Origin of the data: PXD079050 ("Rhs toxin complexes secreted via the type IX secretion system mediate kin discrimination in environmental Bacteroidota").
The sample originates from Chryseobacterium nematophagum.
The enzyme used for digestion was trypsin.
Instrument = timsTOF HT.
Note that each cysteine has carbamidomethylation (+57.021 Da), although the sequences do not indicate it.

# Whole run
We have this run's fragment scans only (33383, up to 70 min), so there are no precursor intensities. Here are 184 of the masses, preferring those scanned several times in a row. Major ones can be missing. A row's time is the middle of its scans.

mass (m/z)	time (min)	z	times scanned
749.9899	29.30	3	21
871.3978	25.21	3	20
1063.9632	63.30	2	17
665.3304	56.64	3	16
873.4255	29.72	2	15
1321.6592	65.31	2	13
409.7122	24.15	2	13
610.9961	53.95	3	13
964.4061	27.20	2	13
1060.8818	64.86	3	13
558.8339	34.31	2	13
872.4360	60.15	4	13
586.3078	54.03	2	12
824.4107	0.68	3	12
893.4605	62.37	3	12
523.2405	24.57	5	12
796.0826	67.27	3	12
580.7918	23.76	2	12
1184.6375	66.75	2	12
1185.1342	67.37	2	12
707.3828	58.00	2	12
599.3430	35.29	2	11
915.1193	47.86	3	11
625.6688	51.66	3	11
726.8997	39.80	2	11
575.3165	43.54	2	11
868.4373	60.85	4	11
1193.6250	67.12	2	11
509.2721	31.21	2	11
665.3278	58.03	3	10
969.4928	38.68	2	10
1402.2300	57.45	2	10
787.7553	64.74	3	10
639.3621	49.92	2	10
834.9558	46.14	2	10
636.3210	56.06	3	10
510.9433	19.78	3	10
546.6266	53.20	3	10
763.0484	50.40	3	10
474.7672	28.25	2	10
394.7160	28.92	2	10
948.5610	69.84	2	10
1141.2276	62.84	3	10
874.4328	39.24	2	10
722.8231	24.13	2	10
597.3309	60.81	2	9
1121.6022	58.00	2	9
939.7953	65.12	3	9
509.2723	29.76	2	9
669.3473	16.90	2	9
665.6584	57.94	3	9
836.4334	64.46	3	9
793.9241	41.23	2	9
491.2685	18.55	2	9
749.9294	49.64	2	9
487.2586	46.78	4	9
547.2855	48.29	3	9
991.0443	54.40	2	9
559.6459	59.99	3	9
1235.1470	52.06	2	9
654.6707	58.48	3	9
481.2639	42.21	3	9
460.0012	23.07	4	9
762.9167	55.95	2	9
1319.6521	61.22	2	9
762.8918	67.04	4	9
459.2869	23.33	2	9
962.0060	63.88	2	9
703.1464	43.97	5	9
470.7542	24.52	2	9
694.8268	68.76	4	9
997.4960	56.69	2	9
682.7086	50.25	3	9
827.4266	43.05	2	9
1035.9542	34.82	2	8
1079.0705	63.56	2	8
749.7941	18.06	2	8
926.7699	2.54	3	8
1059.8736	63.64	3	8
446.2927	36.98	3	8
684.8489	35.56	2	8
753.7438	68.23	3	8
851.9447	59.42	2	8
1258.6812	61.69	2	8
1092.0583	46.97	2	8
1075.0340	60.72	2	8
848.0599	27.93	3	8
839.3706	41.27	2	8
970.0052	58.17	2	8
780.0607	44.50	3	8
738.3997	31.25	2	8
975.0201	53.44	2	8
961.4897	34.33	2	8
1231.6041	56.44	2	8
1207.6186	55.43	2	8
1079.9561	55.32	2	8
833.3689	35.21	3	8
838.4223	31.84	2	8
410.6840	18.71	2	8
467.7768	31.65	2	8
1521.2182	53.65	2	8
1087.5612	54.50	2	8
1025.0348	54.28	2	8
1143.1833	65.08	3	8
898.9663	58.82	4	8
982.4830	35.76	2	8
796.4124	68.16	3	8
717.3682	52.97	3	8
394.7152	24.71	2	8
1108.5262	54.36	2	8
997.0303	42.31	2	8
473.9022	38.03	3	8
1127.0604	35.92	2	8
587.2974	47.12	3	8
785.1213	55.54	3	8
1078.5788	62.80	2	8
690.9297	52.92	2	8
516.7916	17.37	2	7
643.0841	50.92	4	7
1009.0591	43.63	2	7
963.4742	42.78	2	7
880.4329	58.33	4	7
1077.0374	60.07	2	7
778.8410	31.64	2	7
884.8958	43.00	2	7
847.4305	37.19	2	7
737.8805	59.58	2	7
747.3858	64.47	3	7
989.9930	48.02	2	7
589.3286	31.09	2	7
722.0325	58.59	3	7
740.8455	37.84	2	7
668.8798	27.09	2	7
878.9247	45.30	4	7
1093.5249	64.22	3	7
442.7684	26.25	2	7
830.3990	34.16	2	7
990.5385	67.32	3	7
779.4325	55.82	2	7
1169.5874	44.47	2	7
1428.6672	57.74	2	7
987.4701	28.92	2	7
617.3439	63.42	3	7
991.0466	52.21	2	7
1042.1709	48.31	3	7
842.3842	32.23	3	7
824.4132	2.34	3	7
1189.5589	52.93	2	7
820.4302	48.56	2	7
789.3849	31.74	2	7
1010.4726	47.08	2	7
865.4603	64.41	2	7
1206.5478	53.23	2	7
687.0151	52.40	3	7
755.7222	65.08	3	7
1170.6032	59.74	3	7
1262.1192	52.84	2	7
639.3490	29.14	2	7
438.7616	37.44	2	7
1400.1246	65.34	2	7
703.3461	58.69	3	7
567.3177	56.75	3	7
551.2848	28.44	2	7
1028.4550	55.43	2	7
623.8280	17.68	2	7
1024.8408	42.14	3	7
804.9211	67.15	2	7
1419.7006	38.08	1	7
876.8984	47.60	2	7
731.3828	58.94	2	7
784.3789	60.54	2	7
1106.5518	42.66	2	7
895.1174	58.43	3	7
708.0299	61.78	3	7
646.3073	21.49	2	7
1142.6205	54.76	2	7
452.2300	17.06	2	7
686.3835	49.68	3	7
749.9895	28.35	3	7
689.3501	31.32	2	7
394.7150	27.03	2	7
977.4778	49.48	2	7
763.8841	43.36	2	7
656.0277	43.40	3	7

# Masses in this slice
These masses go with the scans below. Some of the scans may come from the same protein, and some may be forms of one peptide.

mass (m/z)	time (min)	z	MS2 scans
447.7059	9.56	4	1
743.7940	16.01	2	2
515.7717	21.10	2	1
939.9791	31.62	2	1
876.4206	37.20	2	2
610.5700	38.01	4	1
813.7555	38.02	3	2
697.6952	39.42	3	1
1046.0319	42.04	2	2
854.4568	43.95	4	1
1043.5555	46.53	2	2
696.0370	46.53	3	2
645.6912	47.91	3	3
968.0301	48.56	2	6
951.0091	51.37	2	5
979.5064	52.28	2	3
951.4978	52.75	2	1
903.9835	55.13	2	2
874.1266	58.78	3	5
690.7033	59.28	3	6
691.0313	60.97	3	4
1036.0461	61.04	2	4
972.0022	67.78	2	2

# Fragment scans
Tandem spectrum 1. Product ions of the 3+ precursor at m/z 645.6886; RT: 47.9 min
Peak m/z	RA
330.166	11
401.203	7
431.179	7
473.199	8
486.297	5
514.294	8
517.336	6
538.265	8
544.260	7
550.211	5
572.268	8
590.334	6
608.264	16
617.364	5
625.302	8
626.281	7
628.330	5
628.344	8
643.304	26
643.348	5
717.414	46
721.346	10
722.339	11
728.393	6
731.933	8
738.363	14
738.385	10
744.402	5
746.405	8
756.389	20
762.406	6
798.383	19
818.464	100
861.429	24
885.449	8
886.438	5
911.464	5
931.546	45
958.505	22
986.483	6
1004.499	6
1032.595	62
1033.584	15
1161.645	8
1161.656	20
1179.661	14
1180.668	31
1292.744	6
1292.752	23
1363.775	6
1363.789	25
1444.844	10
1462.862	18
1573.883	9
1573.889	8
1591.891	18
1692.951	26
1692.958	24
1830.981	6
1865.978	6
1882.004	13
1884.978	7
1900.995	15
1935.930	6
Sequence: NQTEVALFTLTAEEIKK
Estimated confidence: 99%
Peak identities:
m/z 330.166: internal TEV
m/z 401.203: internal TEVA
m/z 431.179: internal TAEE
m/z 473.199: b(4)
m/z 517.336: y(4)
m/z 572.268: b(5)
m/z 590.334: y(10)²⁺
m/z 626.281: b(6)-NH3
m/z 643.304: b(6)
m/z 717.414: y(6)
m/z 728.393: a(7)
m/z 731.933: y(13)²⁺
m/z 738.385: b(7)-H2O
m/z 756.389: b(7)
m/z 818.464: y(7)
m/z 885.449: b(8)-H2O
m/z 886.438: b(8)-NH3
m/z 931.546: y(8)
m/z 986.483: b(9)-H2O
m/z 1004.499: b(9)
m/z 1032.595: y(9)
m/z 1161.656: y(10)-H2O
m/z 1179.661: y(10)
m/z 1292.744: y(11)
m/z 1363.789: y(12)
m/z 1444.844: y(13)-H2O
m/z 1462.862: y(13)
m/z 1573.883: y(14)-H2O
m/z 1591.891: y(14)
m/z 1692.951: y(15)

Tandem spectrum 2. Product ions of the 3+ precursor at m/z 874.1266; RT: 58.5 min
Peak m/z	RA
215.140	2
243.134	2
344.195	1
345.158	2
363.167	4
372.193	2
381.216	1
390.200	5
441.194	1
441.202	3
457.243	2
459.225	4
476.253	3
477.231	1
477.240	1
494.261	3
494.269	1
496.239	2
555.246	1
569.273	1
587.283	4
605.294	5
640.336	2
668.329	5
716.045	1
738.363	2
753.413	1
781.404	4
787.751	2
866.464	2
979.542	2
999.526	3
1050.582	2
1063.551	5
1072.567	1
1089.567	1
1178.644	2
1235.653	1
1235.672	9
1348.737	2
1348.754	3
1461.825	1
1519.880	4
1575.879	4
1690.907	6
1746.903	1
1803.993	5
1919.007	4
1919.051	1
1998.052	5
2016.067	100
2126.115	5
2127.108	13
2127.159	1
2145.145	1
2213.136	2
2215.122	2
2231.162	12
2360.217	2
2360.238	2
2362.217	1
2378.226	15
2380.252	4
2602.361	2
Sequence: EIFSQPDIDGGLIGGAALKLEDFSK
Estimated confidence: 99%
Peak identities:
m/z 215.140: a(2)
m/z 243.134: b(2)
m/z 345.158: internal FSQ-H2O
m/z 363.167: internal FSQ
m/z 372.193: b(3)-H2O
m/z 381.216: y(3)
m/z 390.200: b(3)
m/z 441.202: internal PDID
m/z 459.225: b(4)-H2O
m/z 476.253: internal IFSQ
m/z 477.231: b(4)
m/z 496.239: y(4)
m/z 587.283: b(5)-H2O
m/z 605.294: b(5)
m/z 738.363: y(6)
m/z 866.464: y(7)
m/z 979.542: y(8)
m/z 999.526: y(20)-H2O²⁺
m/z 1050.582: y(9)
m/z 1063.551: y(21)-H2O²⁺
m/z 1072.567: y(21)²⁺
m/z 1178.644: y(11)
m/z 1235.672: y(12)
m/z 1348.754: y(13)
m/z 1461.825: y(14)
m/z 1575.879: y(16)
m/z 1690.907: y(17)
m/z 1803.993: y(18)
m/z 1919.007: y(19)
m/z 1998.052: y(20)-H2O
m/z 2016.067: y(20)
m/z 2126.115: y(21)-H2O
m/z 2127.108: y(21)-NH3
m/z 2213.136: y(22)-H2O
m/z 2231.162: y(22)
m/z 2360.217: y(23)-H2O
m/z 2378.226: y(23)

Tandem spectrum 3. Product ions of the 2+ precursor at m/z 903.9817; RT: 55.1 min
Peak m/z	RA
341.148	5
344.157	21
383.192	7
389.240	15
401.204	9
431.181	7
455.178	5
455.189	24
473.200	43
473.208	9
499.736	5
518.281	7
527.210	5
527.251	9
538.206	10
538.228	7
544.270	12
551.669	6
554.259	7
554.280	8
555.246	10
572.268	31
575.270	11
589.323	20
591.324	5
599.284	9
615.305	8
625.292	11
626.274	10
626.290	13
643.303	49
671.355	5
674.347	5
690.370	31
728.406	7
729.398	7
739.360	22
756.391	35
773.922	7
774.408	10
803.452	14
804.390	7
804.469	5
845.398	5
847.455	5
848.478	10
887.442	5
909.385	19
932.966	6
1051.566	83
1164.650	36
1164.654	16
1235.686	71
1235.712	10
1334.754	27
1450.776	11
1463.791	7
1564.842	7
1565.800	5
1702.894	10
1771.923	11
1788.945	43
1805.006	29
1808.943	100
Relative to scan 1, this peptide measures about 128.10 Da lighter. Shared peaks include scan 1's b(4), b(5), b(6) and b(7). Moved by the same mass: scan 1's y(4) to 389.240 (y(3) here), y(6) to 589.323 (y(5) here), y(7) to 690.370 (y(6) here), y(8) to 803.452 (y(7) here), y(10) to 1051.566 (y(9) here).
Sequence: NQTEVALFTLTAEEIK
Estimated confidence: 99%
Peak identities:
m/z 344.157: b(3)
m/z 389.240: y(3)
m/z 401.204: internal TEVA
m/z 455.189: b(4)-H2O
m/z 473.200: b(4)
m/z 518.281: y(4)
m/z 544.270: a(5)
m/z 554.259: b(5)-H2O
m/z 555.246: b(5)-NH3
m/z 572.268: b(5)
m/z 589.323: y(5)
m/z 625.292: b(6)-H2O
m/z 626.274: b(6)-NH3
m/z 643.303: b(6)
m/z 690.370: y(6)
m/z 739.360: b(7)-NH3
m/z 756.391: b(7)
m/z 773.922: y(14)-H2O²⁺
m/z 774.408: y(14)-NH3²⁺
m/z 803.452: y(7)
m/z 1051.566: y(9)
m/z 1164.650: y(10)
m/z 1235.686: y(11)
m/z 1334.754: y(12)
m/z 1463.791: y(13)
m/z 1564.842: y(14)

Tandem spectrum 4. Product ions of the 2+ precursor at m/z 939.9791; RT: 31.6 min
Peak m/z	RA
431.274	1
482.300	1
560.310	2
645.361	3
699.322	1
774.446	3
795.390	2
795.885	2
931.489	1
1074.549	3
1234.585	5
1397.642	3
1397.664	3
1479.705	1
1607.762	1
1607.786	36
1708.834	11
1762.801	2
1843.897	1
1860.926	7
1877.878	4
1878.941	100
Sequence: GLTPIYCNGETLEQRK
Estimated confidence: 99%
Peak identities:
m/z 431.274: y(3)
m/z 482.300: b(5)
m/z 560.310: y(4)
m/z 645.361: b(6)
m/z 699.322: y(11)²⁺
m/z 774.446: y(6)
m/z 795.390: y(13)-H2O²⁺
m/z 795.885: y(13)-NH3²⁺
m/z 1074.549: y(9)
m/z 1234.585: y(10)
m/z 1397.642: y(11)
m/z 1607.786: y(13)
m/z 1708.834: y(14)
m/z 1878.941: precursor

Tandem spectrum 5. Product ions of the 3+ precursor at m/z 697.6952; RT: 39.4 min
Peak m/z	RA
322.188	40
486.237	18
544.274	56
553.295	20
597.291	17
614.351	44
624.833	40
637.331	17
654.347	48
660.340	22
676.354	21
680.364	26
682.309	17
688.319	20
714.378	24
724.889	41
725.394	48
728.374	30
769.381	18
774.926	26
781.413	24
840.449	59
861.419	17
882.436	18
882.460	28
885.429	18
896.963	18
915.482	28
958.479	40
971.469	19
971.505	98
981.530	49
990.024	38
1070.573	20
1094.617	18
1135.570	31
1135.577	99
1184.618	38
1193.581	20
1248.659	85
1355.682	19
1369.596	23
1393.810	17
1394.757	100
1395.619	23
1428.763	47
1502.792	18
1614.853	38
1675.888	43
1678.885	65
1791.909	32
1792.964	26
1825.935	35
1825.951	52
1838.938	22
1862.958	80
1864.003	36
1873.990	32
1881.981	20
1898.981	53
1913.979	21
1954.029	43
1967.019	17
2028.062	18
Sequence: EVADEVSILYGGSVKPDNAK
Estimated confidence: 90%
Peak identities:
m/z 544.274: y(5)
m/z 624.833: y(12)²⁺
m/z 654.347: y(6)-H2O
m/z 724.889: y(14)²⁺
m/z 725.394: y(14)²⁺ M+1
m/z 840.449: y(8)-H2O
m/z 915.482: y(9)
m/z 1135.577: y(11)
m/z 1248.659: y(12)
m/z 1791.909: y(17)
m/z 1862.958: y(18)

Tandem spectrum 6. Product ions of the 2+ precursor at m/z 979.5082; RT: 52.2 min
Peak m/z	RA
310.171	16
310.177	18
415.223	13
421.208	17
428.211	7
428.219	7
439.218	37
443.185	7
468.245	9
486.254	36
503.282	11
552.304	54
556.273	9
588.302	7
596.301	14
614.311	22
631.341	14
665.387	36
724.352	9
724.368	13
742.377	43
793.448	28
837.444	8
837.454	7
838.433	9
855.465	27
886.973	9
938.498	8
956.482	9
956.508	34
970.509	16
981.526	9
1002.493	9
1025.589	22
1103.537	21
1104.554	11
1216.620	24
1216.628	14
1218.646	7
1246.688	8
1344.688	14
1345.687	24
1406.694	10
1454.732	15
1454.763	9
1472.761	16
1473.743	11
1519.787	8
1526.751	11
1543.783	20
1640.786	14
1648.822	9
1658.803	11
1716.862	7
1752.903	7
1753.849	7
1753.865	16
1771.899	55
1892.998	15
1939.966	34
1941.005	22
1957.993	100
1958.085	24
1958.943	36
Sequence: SVIDAQQLM[+15.9949]YQLLEYK
Estimated confidence: 99%
Peak identities:
m/z 310.177: y(2)
m/z 415.223: b(4)
m/z 421.208: y(3)-H2O
m/z 428.211: internal IDAQ
m/z 439.218: y(3)
m/z 443.185: internal DAQQ
m/z 468.245: b(5)-H2O
m/z 486.254: b(5)
m/z 552.304: y(4)
m/z 596.301: b(6)-H2O
m/z 614.311: b(6)
m/z 665.387: y(5)
m/z 724.368: b(7)-H2O
m/z 742.377: b(7)
m/z 793.448: y(6)
m/z 837.444: b(8)-H2O
m/z 838.433: b(8)-NH3
m/z 855.465: b(8)
m/z 938.498: y(7)-H2O
m/z 956.508: y(7)
m/z 970.509: precursor-H2O²⁺
m/z 1002.493: b(9)
m/z 1103.537: y(8)
m/z 1216.628: y(9)
m/z 1344.688: y(10)
m/z 1406.694: b(12)
m/z 1454.732: y(11)-H2O
m/z 1472.761: y(11)
m/z 1519.787: b(13)
m/z 1526.751: y(12)-NH3
m/z 1543.783: y(12)
m/z 1640.786: y(13)-H2O
m/z 1648.822: b(14)
m/z 1658.803: y(13)
m/z 1753.865: y(14)-H2O
m/z 1771.899: y(14)
m/z 1957.993: precursor

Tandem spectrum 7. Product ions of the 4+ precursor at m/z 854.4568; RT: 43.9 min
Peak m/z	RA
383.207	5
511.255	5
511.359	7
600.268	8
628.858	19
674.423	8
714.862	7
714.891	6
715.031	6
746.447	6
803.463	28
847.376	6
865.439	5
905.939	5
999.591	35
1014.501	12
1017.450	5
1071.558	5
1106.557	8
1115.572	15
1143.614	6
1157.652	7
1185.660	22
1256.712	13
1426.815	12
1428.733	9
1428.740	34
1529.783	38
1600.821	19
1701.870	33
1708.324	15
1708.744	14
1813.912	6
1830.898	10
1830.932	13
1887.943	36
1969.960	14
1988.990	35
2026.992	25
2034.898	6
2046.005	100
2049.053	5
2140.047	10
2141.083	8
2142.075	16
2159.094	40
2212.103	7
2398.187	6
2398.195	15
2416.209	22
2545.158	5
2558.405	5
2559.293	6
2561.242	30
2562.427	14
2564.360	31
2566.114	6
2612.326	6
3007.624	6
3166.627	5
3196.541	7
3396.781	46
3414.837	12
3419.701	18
Sequence: KVVIAYEPVWAIGTGETATPEQAQEIHAHIR
Estimated confidence: 99%
Peak identities:
m/z 383.207: internal PVW
m/z 511.359: b(5)
m/z 628.858: b(11)²⁺
m/z 674.423: b(6)
m/z 714.862: y(12)²⁺
m/z 746.447: y(6)
m/z 803.463: b(7)
m/z 999.591: b(9)
m/z 1014.501: y(19)-H2O²⁺
m/z 1106.557: y(21)-H2O²⁺
m/z 1115.572: y(21)²⁺
m/z 1185.660: b(10)
m/z 1256.712: b(11)
m/z 1426.815: b(13)
m/z 1428.733: y(12)
m/z 1529.783: y(13)
m/z 1600.821: y(14)
m/z 1701.870: y(15)
m/z 1813.912: y(16)-NH3
m/z 1830.898: y(16)
m/z 1887.943: y(17)
m/z 1988.990: y(18)
m/z 2046.005: y(19)
m/z 2141.083: y(20)-H2O
m/z 2142.075: y(20)-NH3
m/z 2159.094: y(20)
m/z 2212.103: y(21)-H2O
m/z 2398.187: y(22)-H2O
m/z 2416.209: y(22)
m/z 2612.326: y(24)

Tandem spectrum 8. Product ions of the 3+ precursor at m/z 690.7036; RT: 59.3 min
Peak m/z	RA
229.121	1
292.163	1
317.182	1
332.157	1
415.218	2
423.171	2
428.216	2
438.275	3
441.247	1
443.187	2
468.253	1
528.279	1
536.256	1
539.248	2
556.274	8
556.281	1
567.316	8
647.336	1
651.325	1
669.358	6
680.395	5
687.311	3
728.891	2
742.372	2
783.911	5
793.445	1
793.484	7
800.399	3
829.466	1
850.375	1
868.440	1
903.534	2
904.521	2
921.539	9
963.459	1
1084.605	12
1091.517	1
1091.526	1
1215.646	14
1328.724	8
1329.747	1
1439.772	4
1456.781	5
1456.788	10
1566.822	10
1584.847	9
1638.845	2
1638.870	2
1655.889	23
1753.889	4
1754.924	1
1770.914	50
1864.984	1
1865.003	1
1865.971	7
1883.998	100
Compared with scan 6, the neutral mass is about 112.09 Da heavier. Shared peaks include that scan's b(4) and b(7). Shifted by that mass: that scan's y(8) to 1215.646 (y(9) here), y(9) to 1328.724 (y(10) here), y(10) to 1456.788 (y(11) here), y(11) to 1584.847 (y(12) here), y(12) to 1655.889 (y(13) here).
Sequence: SVIDAQQLMYQLLEYKK
Estimated confidence: 99%
Peak identities:
m/z 415.218: b(4)
m/z 423.171: internal MYQ
m/z 428.216: internal IDAQ
m/z 438.275: y(3)
m/z 441.247: internal AQQL
m/z 443.187: internal DAQQ
m/z 536.256: internal QLMY
m/z 567.316: y(4)
m/z 680.395: y(5)
m/z 728.891: y(11)²⁺
m/z 742.372: b(7)
m/z 783.911: y(12)-H2O²⁺
m/z 793.484: y(6)
m/z 903.534: y(7)-H2O
m/z 904.521: y(7)-NH3
m/z 921.539: y(7)
m/z 1084.605: y(8)
m/z 1215.646: y(9)
m/z 1328.724: y(10)
m/z 1439.772: y(11)-NH3
m/z 1456.788: y(11)
m/z 1566.822: y(12)-H2O
m/z 1584.847: y(12)
m/z 1638.845: y(13)-NH3
m/z 1655.889: y(13)
m/z 1753.889: y(14)-NH3
m/z 1770.914: y(14)
m/z 1865.971: y(15)-H2O
m/z 1883.998: y(15)

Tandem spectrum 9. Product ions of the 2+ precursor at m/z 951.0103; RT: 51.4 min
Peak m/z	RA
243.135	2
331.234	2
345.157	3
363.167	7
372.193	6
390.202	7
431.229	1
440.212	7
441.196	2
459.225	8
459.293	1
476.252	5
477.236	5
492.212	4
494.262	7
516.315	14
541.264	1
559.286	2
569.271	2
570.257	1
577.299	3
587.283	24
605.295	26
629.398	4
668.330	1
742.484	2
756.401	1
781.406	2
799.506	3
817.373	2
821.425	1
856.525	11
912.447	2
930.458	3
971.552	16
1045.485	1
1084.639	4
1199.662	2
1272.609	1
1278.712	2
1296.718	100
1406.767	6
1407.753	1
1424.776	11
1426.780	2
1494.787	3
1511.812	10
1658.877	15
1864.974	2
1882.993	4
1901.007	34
Compared with scan 2, this peptide measures about 719.35 Da lighter. The peaks in common include scan 2's b(2), b(3), b(4) and b(5). Moved by the same mass: scan 2's y(9) to 331.234 (y(3) here), y(11) to 459.293 (y(5) here), y(12) to 516.315 (y(6) here), y(13) to 629.398 (y(7) here), y(14) to 742.484 (y(8) here).
Sequence: EIFSQPDIDGGLIGGAALK
Estimated confidence: 99%
Peak identities:
m/z 243.135: b(2)
m/z 331.234: y(3)
m/z 345.157: internal FSQ-H2O
m/z 363.167: internal FSQ
m/z 372.193: b(3)-H2O
m/z 390.202: b(3)
m/z 441.196: internal PDID
m/z 459.225: b(4)-H2O
m/z 459.293: y(5)
m/z 476.252: internal IFSQ
m/z 477.236: b(4)
m/z 516.315: y(6)
m/z 577.299: a(5)
m/z 587.283: b(5)-H2O
m/z 605.295: b(5)
m/z 629.398: y(7)
m/z 742.484: y(8)
m/z 756.401: y(16)²⁺
m/z 799.506: y(9)
m/z 817.373: b(7)
m/z 821.425: y(17)-NH3²⁺
m/z 856.525: y(10)
m/z 912.447: b(8)-H2O
m/z 930.458: b(8)
m/z 971.552: y(11)
m/z 1045.485: b(9)
m/z 1084.639: y(12)
m/z 1199.662: y(13)
m/z 1272.609: b(12)
m/z 1278.712: y(14)-H2O
m/z 1296.718: y(14)
m/z 1406.767: y(15)-H2O
m/z 1407.753: y(15)-NH3
m/z 1424.776: y(15)
m/z 1494.787: y(16)-NH3
m/z 1511.812: y(16)
m/z 1658.877: y(17)
m/z 1901.007: precursor

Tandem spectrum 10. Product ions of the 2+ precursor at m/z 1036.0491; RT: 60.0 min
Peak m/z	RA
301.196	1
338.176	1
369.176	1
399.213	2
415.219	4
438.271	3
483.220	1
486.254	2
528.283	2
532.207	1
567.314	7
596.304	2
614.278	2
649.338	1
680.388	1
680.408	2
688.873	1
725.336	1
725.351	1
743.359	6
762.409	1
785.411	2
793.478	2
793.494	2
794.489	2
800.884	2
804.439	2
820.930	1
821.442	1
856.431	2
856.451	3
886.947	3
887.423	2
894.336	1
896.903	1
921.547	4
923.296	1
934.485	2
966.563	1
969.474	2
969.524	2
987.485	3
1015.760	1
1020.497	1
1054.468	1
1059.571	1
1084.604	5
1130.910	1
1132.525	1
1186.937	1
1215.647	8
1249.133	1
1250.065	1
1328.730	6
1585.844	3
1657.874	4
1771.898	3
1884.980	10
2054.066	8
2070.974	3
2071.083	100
Compared with scan 8, the neutral mass is about 0.99 Da heavier. The peaks in common include scan 8's b(4), y(3), y(4), y(6), y(7), y(8), y(9) and y(10). Shifted by that mass: that scan's b(7) to 743.359, y(12) to 1585.844, y(14) to 1771.898, y(15) to 1884.980.
Sequence: SVIDAQQ[+0.9840]LMYQLLEYKK
Estimated confidence: 90%
Could also be: SVIDAQ[+0.9840]QLMYQLLEYKK (prob. 10%)
Peak identities (top candidate):
m/z 415.219: b(4)
m/z 438.271: y(3)
m/z 486.254: b(5)
m/z 567.314: y(4)
m/z 596.304: b(6)-H2O
m/z 725.351: b(7)-H2O
m/z 743.359: b(7)
m/z 793.478: y(6)
m/z 856.451: b(8)
m/z 921.547: y(7)
m/z 934.485: y(15)-NH3²⁺
m/z 969.474: b(9)-H2O
m/z 987.485: b(9)
m/z 1084.604: y(8)
m/z 1132.525: b(10)-H2O
m/z 1215.647: y(9)
m/z 1328.730: y(10)
m/z 1585.844: y(12)
m/z 1771.898: y(14)
m/z 1884.980: y(15)
m/z 2071.083: precursor

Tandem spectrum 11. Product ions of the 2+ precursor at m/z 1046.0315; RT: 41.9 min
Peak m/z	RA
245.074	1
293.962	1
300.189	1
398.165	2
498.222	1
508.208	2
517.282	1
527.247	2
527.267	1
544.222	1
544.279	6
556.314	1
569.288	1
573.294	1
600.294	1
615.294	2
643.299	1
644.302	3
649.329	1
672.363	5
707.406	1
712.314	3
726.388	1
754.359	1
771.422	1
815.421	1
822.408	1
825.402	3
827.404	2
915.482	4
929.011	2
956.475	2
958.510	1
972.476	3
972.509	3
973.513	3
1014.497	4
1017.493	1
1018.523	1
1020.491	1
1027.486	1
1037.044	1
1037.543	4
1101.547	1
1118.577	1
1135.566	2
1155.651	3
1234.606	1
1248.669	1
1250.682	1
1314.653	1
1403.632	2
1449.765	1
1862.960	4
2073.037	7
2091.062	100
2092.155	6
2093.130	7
The same neutral mass as scan 5, in a different charge state, but 3 min later. The peaks in common include scan 5's y(5), y(9), y(11), y(12) and y(18).
Sequence: EVADEVSILYGGSVKPDNAK
Estimated confidence: 99%
Peak identities:
m/z 527.247: y(5)-NH3
m/z 544.222: b(5)
m/z 544.279: y(5)
m/z 615.294: a(6)
m/z 643.299: b(6)
m/z 672.363: y(6)
m/z 712.314: b(7)-H2O
m/z 771.422: y(7)
m/z 825.402: b(8)-H2O
m/z 915.482: y(9)
m/z 956.475: b(9)
m/z 972.509: y(10)
m/z 973.513: y(10) M+1
m/z 1037.044: precursor-H2O²⁺
m/z 1101.547: b(10)-H2O
m/z 1135.566: y(11)
m/z 1248.669: y(12)
m/z 1862.960: y(18)
m/z 2091.062: precursor

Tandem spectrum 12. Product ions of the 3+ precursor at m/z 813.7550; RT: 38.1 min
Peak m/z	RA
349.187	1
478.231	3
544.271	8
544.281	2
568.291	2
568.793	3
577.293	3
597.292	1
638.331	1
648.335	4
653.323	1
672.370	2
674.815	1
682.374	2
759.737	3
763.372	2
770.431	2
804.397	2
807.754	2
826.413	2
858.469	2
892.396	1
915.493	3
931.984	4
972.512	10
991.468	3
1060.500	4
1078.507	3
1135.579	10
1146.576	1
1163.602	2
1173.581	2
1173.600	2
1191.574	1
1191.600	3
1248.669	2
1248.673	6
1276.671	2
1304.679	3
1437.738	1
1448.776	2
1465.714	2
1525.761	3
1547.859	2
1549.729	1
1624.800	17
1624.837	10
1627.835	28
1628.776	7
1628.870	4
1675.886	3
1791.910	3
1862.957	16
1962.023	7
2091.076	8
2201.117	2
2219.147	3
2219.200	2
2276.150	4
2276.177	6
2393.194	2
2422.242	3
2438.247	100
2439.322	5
Relative to scan 5, the neutral mass is about 348.18 Da heavier. Recurring here: that scan's y(5), y(9), y(11), y(12), y(17) and y(18).
Sequence: YGKEVADEVSILYGGSVKPDNAK
Estimated confidence: 99%
Peak identities:
m/z 349.187: b(3)
m/z 478.231: b(4)
m/z 544.271: y(5)
m/z 568.291: y(11)²⁺
m/z 568.793: y(11)²⁺ M+1
m/z 577.293: b(5)
m/z 648.335: b(6)
m/z 672.370: y(6)
m/z 763.372: b(7)
m/z 807.754: precursor-H2O³⁺
m/z 858.469: y(8)
m/z 892.396: b(8)
m/z 915.493: y(9)
m/z 931.984: y(18)²⁺
m/z 972.512: y(10)
m/z 991.468: b(9)
m/z 1060.500: b(10)-H2O
m/z 1078.507: b(10)
m/z 1135.579: y(11)
m/z 1163.602: a(11)
m/z 1173.581: b(11)-H2O
m/z 1191.600: b(11)
m/z 1248.669: y(12)
m/z 1304.679: b(12)
m/z 1448.776: y(14)
m/z 1547.859: y(15)
m/z 1791.910: y(17)
m/z 1862.957: y(18)
m/z 1962.023: y(19)
m/z 2091.076: y(20)
m/z 2201.117: y(21)-H2O
m/z 2219.147: y(21)
m/z 2276.177: y(22)

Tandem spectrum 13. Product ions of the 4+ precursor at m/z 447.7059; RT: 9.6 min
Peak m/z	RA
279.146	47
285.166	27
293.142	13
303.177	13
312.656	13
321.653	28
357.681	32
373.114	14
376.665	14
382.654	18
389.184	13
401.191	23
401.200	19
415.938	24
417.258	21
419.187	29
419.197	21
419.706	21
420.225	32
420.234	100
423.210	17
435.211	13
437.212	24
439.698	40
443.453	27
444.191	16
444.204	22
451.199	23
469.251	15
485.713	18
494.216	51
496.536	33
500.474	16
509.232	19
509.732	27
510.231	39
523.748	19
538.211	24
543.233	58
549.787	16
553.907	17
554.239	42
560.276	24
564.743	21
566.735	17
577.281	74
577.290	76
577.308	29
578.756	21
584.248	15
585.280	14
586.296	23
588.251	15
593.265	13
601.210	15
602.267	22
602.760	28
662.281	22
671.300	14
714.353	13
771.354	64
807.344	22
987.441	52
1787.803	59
Sequence: RQYHGETDSHCNRK
Estimated confidence: 99%
Peak identities:
m/z 285.166: b(2)
m/z 312.656: b(5)-H2O²⁺
m/z 321.653: b(5)²⁺
m/z 357.681: y(5)²⁺
m/z 376.665: y(12)⁴⁺
m/z 401.191: y(6)²⁺
m/z 417.258: y(3)
m/z 420.234: a(3)
m/z 443.453: precursor-NH3⁴⁺
m/z 485.713: b(8)-NH3²⁺
m/z 494.216: b(8)²⁺
m/z 509.232: y(8)²⁺
m/z 564.743: y(9)-H2O²⁺
m/z 577.290: y(4)
m/z 585.280: b(4)
m/z 593.265: y(10)-H2O²⁺
m/z 602.267: y(10)²⁺
m/z 662.281: y(11)-NH3²⁺
m/z 714.353: y(5)
m/z 771.354: b(6)
m/z 807.344: y(13)-H2O²⁺
m/z 987.441: b(8)
m/z 1787.803: precursor

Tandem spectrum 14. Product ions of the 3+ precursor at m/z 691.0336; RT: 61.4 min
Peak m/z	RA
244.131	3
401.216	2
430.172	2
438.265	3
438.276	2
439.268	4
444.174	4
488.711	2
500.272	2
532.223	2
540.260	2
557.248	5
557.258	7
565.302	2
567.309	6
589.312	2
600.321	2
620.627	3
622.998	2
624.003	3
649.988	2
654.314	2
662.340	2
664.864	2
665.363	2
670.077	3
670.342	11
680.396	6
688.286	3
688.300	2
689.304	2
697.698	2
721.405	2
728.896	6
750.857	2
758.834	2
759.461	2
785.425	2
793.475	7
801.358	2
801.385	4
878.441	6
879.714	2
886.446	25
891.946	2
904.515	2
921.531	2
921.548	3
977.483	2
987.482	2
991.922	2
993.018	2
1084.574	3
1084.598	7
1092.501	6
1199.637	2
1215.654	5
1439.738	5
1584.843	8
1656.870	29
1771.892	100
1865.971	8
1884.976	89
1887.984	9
The same neutral mass as scan 10, in a different charge state. A modification may sit on another residue here, which would move the fragments between the two sites. The peaks in common include that scan's y(3), y(4), y(6), y(7), y(8), y(9), y(14) and y(15).
Sequence: SVIDAQ[+0.9840]QLMYQLLEYKK
Estimated confidence: 85%
Could also be: something unlisted (prob. 15%)
Peak identities:
m/z 438.276: y(3)
m/z 444.174: internal DAQ[+0.9840]Q
m/z 567.309: y(4)
m/z 664.864: y(10)²⁺
m/z 665.363: y(10)²⁺ M+1
m/z 680.396: y(5)
m/z 728.896: y(11)²⁺
m/z 793.475: y(6)
m/z 886.446: y(14)²⁺
m/z 904.515: y(7)-NH3
m/z 921.548: y(7)
m/z 987.482: b(9)
m/z 1084.598: y(8)
m/z 1215.654: y(9)
m/z 1439.738: y(11)-NH3
m/z 1656.870: y(13)
m/z 1771.892: y(14)
m/z 1884.976: y(15)

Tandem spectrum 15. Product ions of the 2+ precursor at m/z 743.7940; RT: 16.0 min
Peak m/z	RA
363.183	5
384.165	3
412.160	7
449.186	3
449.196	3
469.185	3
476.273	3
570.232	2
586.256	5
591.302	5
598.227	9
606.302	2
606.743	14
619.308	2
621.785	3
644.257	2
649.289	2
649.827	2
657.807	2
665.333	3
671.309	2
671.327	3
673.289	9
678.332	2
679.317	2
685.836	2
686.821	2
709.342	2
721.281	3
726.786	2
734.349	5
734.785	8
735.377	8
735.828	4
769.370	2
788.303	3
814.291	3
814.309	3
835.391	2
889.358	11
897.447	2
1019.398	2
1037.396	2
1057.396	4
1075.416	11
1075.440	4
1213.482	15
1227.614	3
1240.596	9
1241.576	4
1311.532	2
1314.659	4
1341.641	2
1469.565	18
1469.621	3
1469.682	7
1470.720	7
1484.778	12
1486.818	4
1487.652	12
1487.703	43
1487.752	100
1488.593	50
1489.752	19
Sequence: [-17.0265]-QYHGETDSHCNR
Estimated confidence: 99%
Peak identities:
m/z 384.165: a(3)
m/z 412.160: b(3)
m/z 449.196: y(3)
m/z 469.185: b(4)
m/z 570.232: a(5)
m/z 586.256: y(4)
m/z 598.227: b(5)
m/z 606.743: y(10)²⁺
m/z 673.289: y(5)
m/z 734.785: precursor-H2O²⁺
m/z 788.303: y(6)
m/z 814.309: b(7)
m/z 889.358: y(7)
m/z 1057.396: y(9)-H2O
m/z 1075.416: y(9)

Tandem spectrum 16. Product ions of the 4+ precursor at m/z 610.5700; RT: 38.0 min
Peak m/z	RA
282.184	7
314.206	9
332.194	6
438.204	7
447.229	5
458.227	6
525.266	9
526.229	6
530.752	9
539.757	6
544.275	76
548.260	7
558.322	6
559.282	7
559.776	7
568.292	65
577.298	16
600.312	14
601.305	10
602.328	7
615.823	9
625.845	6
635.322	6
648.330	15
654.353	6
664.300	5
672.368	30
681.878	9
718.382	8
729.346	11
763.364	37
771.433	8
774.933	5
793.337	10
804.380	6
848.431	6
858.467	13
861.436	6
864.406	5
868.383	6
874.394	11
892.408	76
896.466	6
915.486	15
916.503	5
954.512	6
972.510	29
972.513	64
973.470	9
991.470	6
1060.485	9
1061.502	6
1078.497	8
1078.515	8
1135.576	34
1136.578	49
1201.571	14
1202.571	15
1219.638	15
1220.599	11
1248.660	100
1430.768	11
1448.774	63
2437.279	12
Same neutral mass as scan 12, at another charge and at about the same time. The peaks in common include scan 12's y(6), y(8), y(9), y(10), y(11), y(11)²⁺, y(12) and y(14).
Sequence: YGKEVADEVSILYGGSVKPDNAK
Estimated confidence: 99%
Peak identities:
m/z 314.206: internal SIL
m/z 332.194: y(3)
m/z 530.752: b(10)-H2O²⁺
m/z 539.757: b(10)²⁺
m/z 544.275: y(5)
m/z 559.282: b(5)-H2O
m/z 559.776: y(11)-NH3²⁺
m/z 568.292: y(11)²⁺
m/z 577.298: b(5)
m/z 615.823: y(12)-H2O²⁺
m/z 648.330: b(6)
m/z 654.353: y(6)-H2O
m/z 672.368: y(6)
m/z 763.364: b(7)
m/z 771.433: y(7)
m/z 858.467: y(8)
m/z 864.406: a(8)
m/z 874.394: b(8)-H2O
m/z 892.408: b(8)
m/z 896.466: y(17)²⁺
m/z 915.486: y(9)
m/z 954.512: y(10)-H2O
m/z 972.510: y(10)
m/z 973.470: b(9)-H2O
m/z 991.470: b(9)
m/z 1060.485: b(10)-H2O
m/z 1078.497: b(10)
m/z 1135.576: y(11)
m/z 1248.660: y(12)
m/z 1430.768: y(14)-H2O
m/z 1448.774: y(14)

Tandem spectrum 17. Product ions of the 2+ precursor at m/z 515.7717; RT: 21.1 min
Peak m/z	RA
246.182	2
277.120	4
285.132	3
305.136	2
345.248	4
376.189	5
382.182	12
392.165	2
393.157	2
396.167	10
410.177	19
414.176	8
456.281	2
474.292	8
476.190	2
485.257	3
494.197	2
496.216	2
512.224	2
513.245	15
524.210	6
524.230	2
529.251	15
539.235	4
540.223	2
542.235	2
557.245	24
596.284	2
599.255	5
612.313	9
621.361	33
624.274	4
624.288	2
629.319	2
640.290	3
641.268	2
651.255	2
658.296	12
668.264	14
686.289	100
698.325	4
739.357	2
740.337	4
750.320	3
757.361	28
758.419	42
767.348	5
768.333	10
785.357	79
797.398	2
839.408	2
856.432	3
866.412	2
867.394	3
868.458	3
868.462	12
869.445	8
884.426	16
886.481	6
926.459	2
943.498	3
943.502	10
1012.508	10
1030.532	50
Sequence: SGQHFEVVK
Estimated confidence: 99%
Peak identities:
m/z 246.182: y(2)
m/z 277.120: internal FE
m/z 285.132: internal HF
m/z 345.248: y(3)
m/z 376.189: internal FEV
m/z 382.182: a(4)
m/z 392.165: b(4)-H2O
m/z 396.167: internal HFE-H2O
m/z 410.177: b(4)
m/z 414.176: internal HFE
m/z 456.281: y(4)-H2O
m/z 474.292: y(4)
m/z 513.245: internal HFEV
m/z 529.251: a(5)
m/z 539.235: b(5)-H2O
m/z 540.223: b(5)-NH3
m/z 542.235: internal QHFE
m/z 557.245: b(5)
m/z 621.361: y(5)
m/z 658.296: a(6)
m/z 686.289: b(6)
m/z 757.361: a(7)
m/z 758.419: y(6)
m/z 767.348: b(7)-H2O
m/z 768.333: b(7)-NH3
m/z 785.357: b(7)
m/z 856.432: a(8)
m/z 866.412: b(8)-H2O
m/z 867.394: b(8)-NH3
m/z 868.462: y(7)-H2O
m/z 869.445: y(7)-NH3
m/z 884.426: b(8)
m/z 886.481: y(7)
m/z 943.498: y(8)
m/z 1030.532: precursor

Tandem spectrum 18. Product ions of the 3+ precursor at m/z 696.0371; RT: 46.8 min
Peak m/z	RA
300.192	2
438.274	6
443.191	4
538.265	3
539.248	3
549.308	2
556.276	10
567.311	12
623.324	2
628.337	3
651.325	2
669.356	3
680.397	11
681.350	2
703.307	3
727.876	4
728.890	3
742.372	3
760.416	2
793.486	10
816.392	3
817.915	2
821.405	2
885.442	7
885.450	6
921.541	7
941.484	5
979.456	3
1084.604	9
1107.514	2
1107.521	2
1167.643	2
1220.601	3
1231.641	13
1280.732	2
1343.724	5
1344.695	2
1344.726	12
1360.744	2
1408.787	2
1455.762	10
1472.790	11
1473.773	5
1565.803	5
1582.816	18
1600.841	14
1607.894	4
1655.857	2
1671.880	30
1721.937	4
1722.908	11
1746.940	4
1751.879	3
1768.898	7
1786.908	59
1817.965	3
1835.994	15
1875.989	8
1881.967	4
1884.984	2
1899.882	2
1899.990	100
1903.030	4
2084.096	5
Relative to scan 8, the neutral mass is about 16.00 Da heavier. The peaks in common include scan 8's b(7), y(3), y(4), y(5), y(6), y(7) and y(8). Moved by the same mass: scan 8's y(9) to 1231.641, y(10) to 1344.726, y(11) to 1472.790, y(12) to 1600.841, y(13) to 1671.880.
Sequence: SVIDAQQLM[+15.9949]YQLLEYKK
Estimated confidence: 99%
Peak identities:
m/z 300.192: b(3)
m/z 438.274: y(3)
m/z 443.191: internal DAQQ
m/z 549.308: y(4)-H2O
m/z 567.311: y(4)
m/z 680.397: y(5)
m/z 742.372: b(7)
m/z 793.486: y(6)
m/z 885.442: y(14)-NH3²⁺
m/z 921.541: y(7)
m/z 1084.604: y(8)
m/z 1167.643: y(9)-CH4SO
m/z 1231.641: y(9)
m/z 1280.732: y(10)-CH4SO
m/z 1344.726: y(10)
m/z 1408.787: y(11)-CH4SO
m/z 1455.762: y(11)-NH3
m/z 1472.790: y(11)
m/z 1600.841: y(12)
m/z 1671.880: y(13)
m/z 1722.908: y(14)-CH4SO
m/z 1768.898: y(14)-H2O
m/z 1786.908: y(14)
m/z 1835.994: y(15)-CH4SO
m/z 1875.989: b(16)-CH4SO
m/z 1881.967: y(15)-H2O
m/z 1899.990: y(15)

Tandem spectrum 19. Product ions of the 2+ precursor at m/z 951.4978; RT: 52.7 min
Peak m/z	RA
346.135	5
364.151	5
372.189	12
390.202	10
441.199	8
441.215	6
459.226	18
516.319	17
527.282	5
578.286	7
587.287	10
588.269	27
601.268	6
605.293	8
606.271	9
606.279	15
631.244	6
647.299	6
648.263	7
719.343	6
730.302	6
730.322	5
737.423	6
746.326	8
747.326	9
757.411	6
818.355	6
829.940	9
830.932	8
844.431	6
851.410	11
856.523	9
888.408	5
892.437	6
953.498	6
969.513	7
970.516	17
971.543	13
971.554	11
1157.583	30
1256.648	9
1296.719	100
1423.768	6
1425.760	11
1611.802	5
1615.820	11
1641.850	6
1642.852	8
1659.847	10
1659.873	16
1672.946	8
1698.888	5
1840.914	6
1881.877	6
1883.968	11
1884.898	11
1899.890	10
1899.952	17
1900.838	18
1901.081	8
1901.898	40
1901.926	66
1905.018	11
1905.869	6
Compared with scan 9, the neutral mass is about 0.97 Da heavier. Shared peaks include scan 9's b(3), y(6), y(10), y(11) and y(14). Moved by the same mass: scan 9's b(5) to 606.279, b(7) to 818.355, y(15) to 1425.760, y(17) to 1659.847.
Sequence: EIFSQ[+0.9840]PDIDGGLIGGAALK
Estimated confidence: 90%
Peak identities:
m/z 364.151: internal FSQ[+0.9840]
m/z 372.189: b(3)-H2O
m/z 390.202: b(3)
m/z 441.199: internal PDID
m/z 459.226: b(4)-H2O
m/z 516.319: y(6)
m/z 578.286: a(5)
m/z 588.269: b(5)-H2O
m/z 606.279: b(5)
m/z 818.355: b(7)
m/z 856.523: y(10)
m/z 971.554: y(11)
m/z 1296.719: y(14)
m/z 1425.760: y(15)
m/z 1641.850: y(17)-H2O
m/z 1642.852: y(17)-NH3
m/z 1659.847: y(17)

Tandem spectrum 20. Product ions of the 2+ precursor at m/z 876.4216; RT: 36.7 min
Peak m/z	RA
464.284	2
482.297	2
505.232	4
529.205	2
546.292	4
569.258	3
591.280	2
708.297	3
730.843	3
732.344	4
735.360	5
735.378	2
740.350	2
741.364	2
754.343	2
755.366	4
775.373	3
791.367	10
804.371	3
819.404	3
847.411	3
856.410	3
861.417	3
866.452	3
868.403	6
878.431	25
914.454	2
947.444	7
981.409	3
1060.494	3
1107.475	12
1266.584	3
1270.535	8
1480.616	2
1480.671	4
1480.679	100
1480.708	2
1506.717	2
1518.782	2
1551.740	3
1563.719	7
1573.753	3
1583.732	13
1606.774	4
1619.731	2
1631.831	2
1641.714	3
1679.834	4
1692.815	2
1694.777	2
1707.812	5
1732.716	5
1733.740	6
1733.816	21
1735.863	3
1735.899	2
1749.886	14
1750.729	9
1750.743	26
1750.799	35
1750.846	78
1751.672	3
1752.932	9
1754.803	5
Compared with scan 4, this peptide measures about 127.12 Da lighter. Recurring here: scan 4's b(5). Moved by the same mass: scan 4's y(9) to 947.444 (y(8) here), y(10) to 1107.475 (y(9) here), y(11) to 1270.535 (y(10) here), y(13) to 1480.671 (y(12) here).
Sequence: GLTPIYCNGETLEQ[+0.9840]R
Estimated confidence: 70%
Could also be: GLTPIYCN[+0.9840]GETLEQR (prob. 15%); something unlisted (prob. 15%)
Peak identities (top candidate):
m/z 464.284: b(5)-H2O
m/z 482.297: b(5)
m/z 546.292: y(4)
m/z 791.367: y(13)²⁺
m/z 947.444: y(8)
m/z 1107.475: y(9)
m/z 1270.535: y(10)
m/z 1480.671: y(12)
m/z 1563.719: y(13)-H2O

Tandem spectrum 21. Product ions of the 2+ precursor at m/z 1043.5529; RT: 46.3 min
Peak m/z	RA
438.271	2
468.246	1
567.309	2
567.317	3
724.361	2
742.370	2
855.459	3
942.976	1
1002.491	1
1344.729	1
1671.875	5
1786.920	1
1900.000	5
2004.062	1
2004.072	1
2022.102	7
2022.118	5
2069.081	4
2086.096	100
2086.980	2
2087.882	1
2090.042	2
Same neutral mass as scan 18, at another charge and at about the same time. The peaks in common include scan 18's b(7), y(3), y(4), y(10), y(13), y(14) and y(15).
Sequence: SVIDAQQLM[+15.9949]YQLLEYKK
Estimated confidence: 99%
Peak identities:
m/z 438.271: y(3)
m/z 468.246: b(5)-H2O
m/z 567.317: y(4)
m/z 724.361: b(7)-H2O
m/z 742.370: b(7)
m/z 855.459: b(8)
m/z 1002.491: b(9)
m/z 1344.729: y(10)
m/z 1671.875: y(13)
m/z 1786.920: y(14)
m/z 1900.000: y(15)
m/z 2086.096: precursor

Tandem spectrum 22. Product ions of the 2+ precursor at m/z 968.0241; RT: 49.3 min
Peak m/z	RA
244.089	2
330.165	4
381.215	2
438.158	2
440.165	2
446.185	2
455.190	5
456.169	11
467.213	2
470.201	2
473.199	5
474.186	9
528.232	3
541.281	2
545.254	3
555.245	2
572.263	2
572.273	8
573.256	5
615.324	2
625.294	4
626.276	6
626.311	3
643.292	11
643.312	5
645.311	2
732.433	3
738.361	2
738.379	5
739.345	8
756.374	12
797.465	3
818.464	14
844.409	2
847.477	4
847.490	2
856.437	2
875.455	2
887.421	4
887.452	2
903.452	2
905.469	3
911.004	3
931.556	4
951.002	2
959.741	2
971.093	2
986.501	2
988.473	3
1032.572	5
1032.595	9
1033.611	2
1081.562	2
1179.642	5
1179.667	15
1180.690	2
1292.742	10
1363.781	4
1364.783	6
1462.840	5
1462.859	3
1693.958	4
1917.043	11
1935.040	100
The same neutral mass as scan 1, at another charge. Recurring here: that scan's b(7), y(7), y(8), y(9), y(10), y(11), y(12) and y(13).
Sequence: NQTEVALFTLTAEEIKK
Estimated confidence: 99%
Peak identities:
m/z 330.165: internal TEV
m/z 455.190: b(4)-H2O
m/z 456.169: b(4)-NH3
m/z 473.199: b(4)
m/z 555.245: b(5)-NH3
m/z 572.263: b(5)
m/z 625.294: b(6)-H2O
m/z 626.276: b(6)-NH3
m/z 643.312: b(6)
m/z 738.379: b(7)-H2O
m/z 756.374: b(7)
m/z 818.464: y(7)
m/z 903.452: b(8)
m/z 911.004: y(16)²⁺
m/z 931.556: y(8)
m/z 986.501: b(9)-H2O
m/z 1032.595: y(9)
m/z 1179.667: y(10)
m/z 1292.742: y(11)
m/z 1363.781: y(12)
m/z 1462.859: y(13)
m/z 1935.040: precursor

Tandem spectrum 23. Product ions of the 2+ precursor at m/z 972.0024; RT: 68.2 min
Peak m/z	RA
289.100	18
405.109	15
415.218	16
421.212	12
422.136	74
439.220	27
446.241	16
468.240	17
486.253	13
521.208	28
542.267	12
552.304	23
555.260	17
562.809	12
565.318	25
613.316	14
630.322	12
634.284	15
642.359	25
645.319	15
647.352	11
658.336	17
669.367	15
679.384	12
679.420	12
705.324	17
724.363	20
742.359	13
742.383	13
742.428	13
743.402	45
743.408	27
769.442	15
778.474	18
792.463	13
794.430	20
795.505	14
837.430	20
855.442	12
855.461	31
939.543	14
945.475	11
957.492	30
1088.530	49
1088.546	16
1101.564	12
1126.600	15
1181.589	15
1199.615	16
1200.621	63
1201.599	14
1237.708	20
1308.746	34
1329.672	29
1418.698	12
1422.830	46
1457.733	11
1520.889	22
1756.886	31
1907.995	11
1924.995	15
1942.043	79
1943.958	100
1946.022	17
Relative to scan 14, this peptide measures about 128.09 Da lighter. Moved by the same mass: scan 14's y(4) to 439.220 (y(3) here), y(5) to 552.304 (y(4) here), y(15) to 1756.886 (y(14) here).
Sequence: SVIDAQQLMYQ[+0.9840]LLEYK
Estimated confidence: 98%
Peak identities:
m/z 415.218: b(4)
m/z 421.212: y(3)-H2O
m/z 439.220: y(3)
m/z 468.240: b(5)-H2O
m/z 486.253: b(5)
m/z 552.304: y(4)
m/z 724.363: b(7)-H2O
m/z 742.383: b(7)
m/z 794.430: y(6)
m/z 837.430: b(8)-H2O
m/z 855.461: b(8)
m/z 957.492: y(7)
m/z 1088.530: y(8)
m/z 1201.599: y(9)
m/z 1329.672: y(10)
m/z 1457.733: y(11)
m/z 1756.886: y(14)

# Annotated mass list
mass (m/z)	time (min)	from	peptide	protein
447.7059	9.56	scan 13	RQYHGETDSHCNRK	tpiA
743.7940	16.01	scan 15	[-17.0265]-QYHGETDSHCNR	tpiA
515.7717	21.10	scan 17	SGQHFEVVK	tpiA
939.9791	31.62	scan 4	GLTPIYCNGETLEQRK	tpiA
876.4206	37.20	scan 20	GLTPIYCNGETLEQ[+0.9840]R (site uncertain)	tpiA
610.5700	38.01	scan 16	YGKEVADEVSILYGGSVKPDNAK	tpiA
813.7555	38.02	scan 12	YGKEVADEVSILYGGSVKPDNAK	tpiA
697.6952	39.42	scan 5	EVADEVSILYGGSVKPDNAK	tpiA
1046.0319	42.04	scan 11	EVADEVSILYGGSVKPDNAK	tpiA
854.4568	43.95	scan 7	KVVIAYEPVWAIGTGETATPEQAQEIHAHIR	tpiA
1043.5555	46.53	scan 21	SVIDAQQLM[+15.9949]YQLLEYKK	tpiA
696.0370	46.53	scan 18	SVIDAQQLM[+15.9949]YQLLEYKK	tpiA
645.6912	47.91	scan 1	NQTEVALFTLTAEEIKK	tpiA
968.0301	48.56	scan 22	NQTEVALFTLTAEEIKK	tpiA
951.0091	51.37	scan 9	EIFSQPDIDGGLIGGAALK	tpiA
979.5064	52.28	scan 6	SVIDAQQLM[+15.9949]YQLLEYK	tpiA
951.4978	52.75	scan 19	EIFSQ[+0.9840]PDIDGGLIGGAALK	tpiA
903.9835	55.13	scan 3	NQTEVALFTLTAEEIK	tpiA
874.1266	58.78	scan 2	EIFSQPDIDGGLIGGAALKLEDFSK	tpiA
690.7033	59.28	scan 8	SVIDAQQLMYQLLEYKK	tpiA
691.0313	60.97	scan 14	SVIDAQ[+0.9840]QLMYQLLEYKK	tpiA
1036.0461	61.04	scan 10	SVIDAQQ[+0.9840]LMYQLLEYKK (site uncertain)	tpiA
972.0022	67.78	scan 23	SVIDAQQLMYQ[+0.9840]LLEYK	tpiA

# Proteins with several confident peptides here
- Scans 1, 2, 3, 4, 5, 6, 7, 8, 9, 10, 11, 12, 13, 14, 15, 16, 17, 18, 19, 20, 21, 22 and 23: 14 peptides of Triosephosphate isomerase (tpiA, A0A3M7L7U7). These scans cover residues 15-31, 100-113, 121-192 and 199-246 of its 252 residues.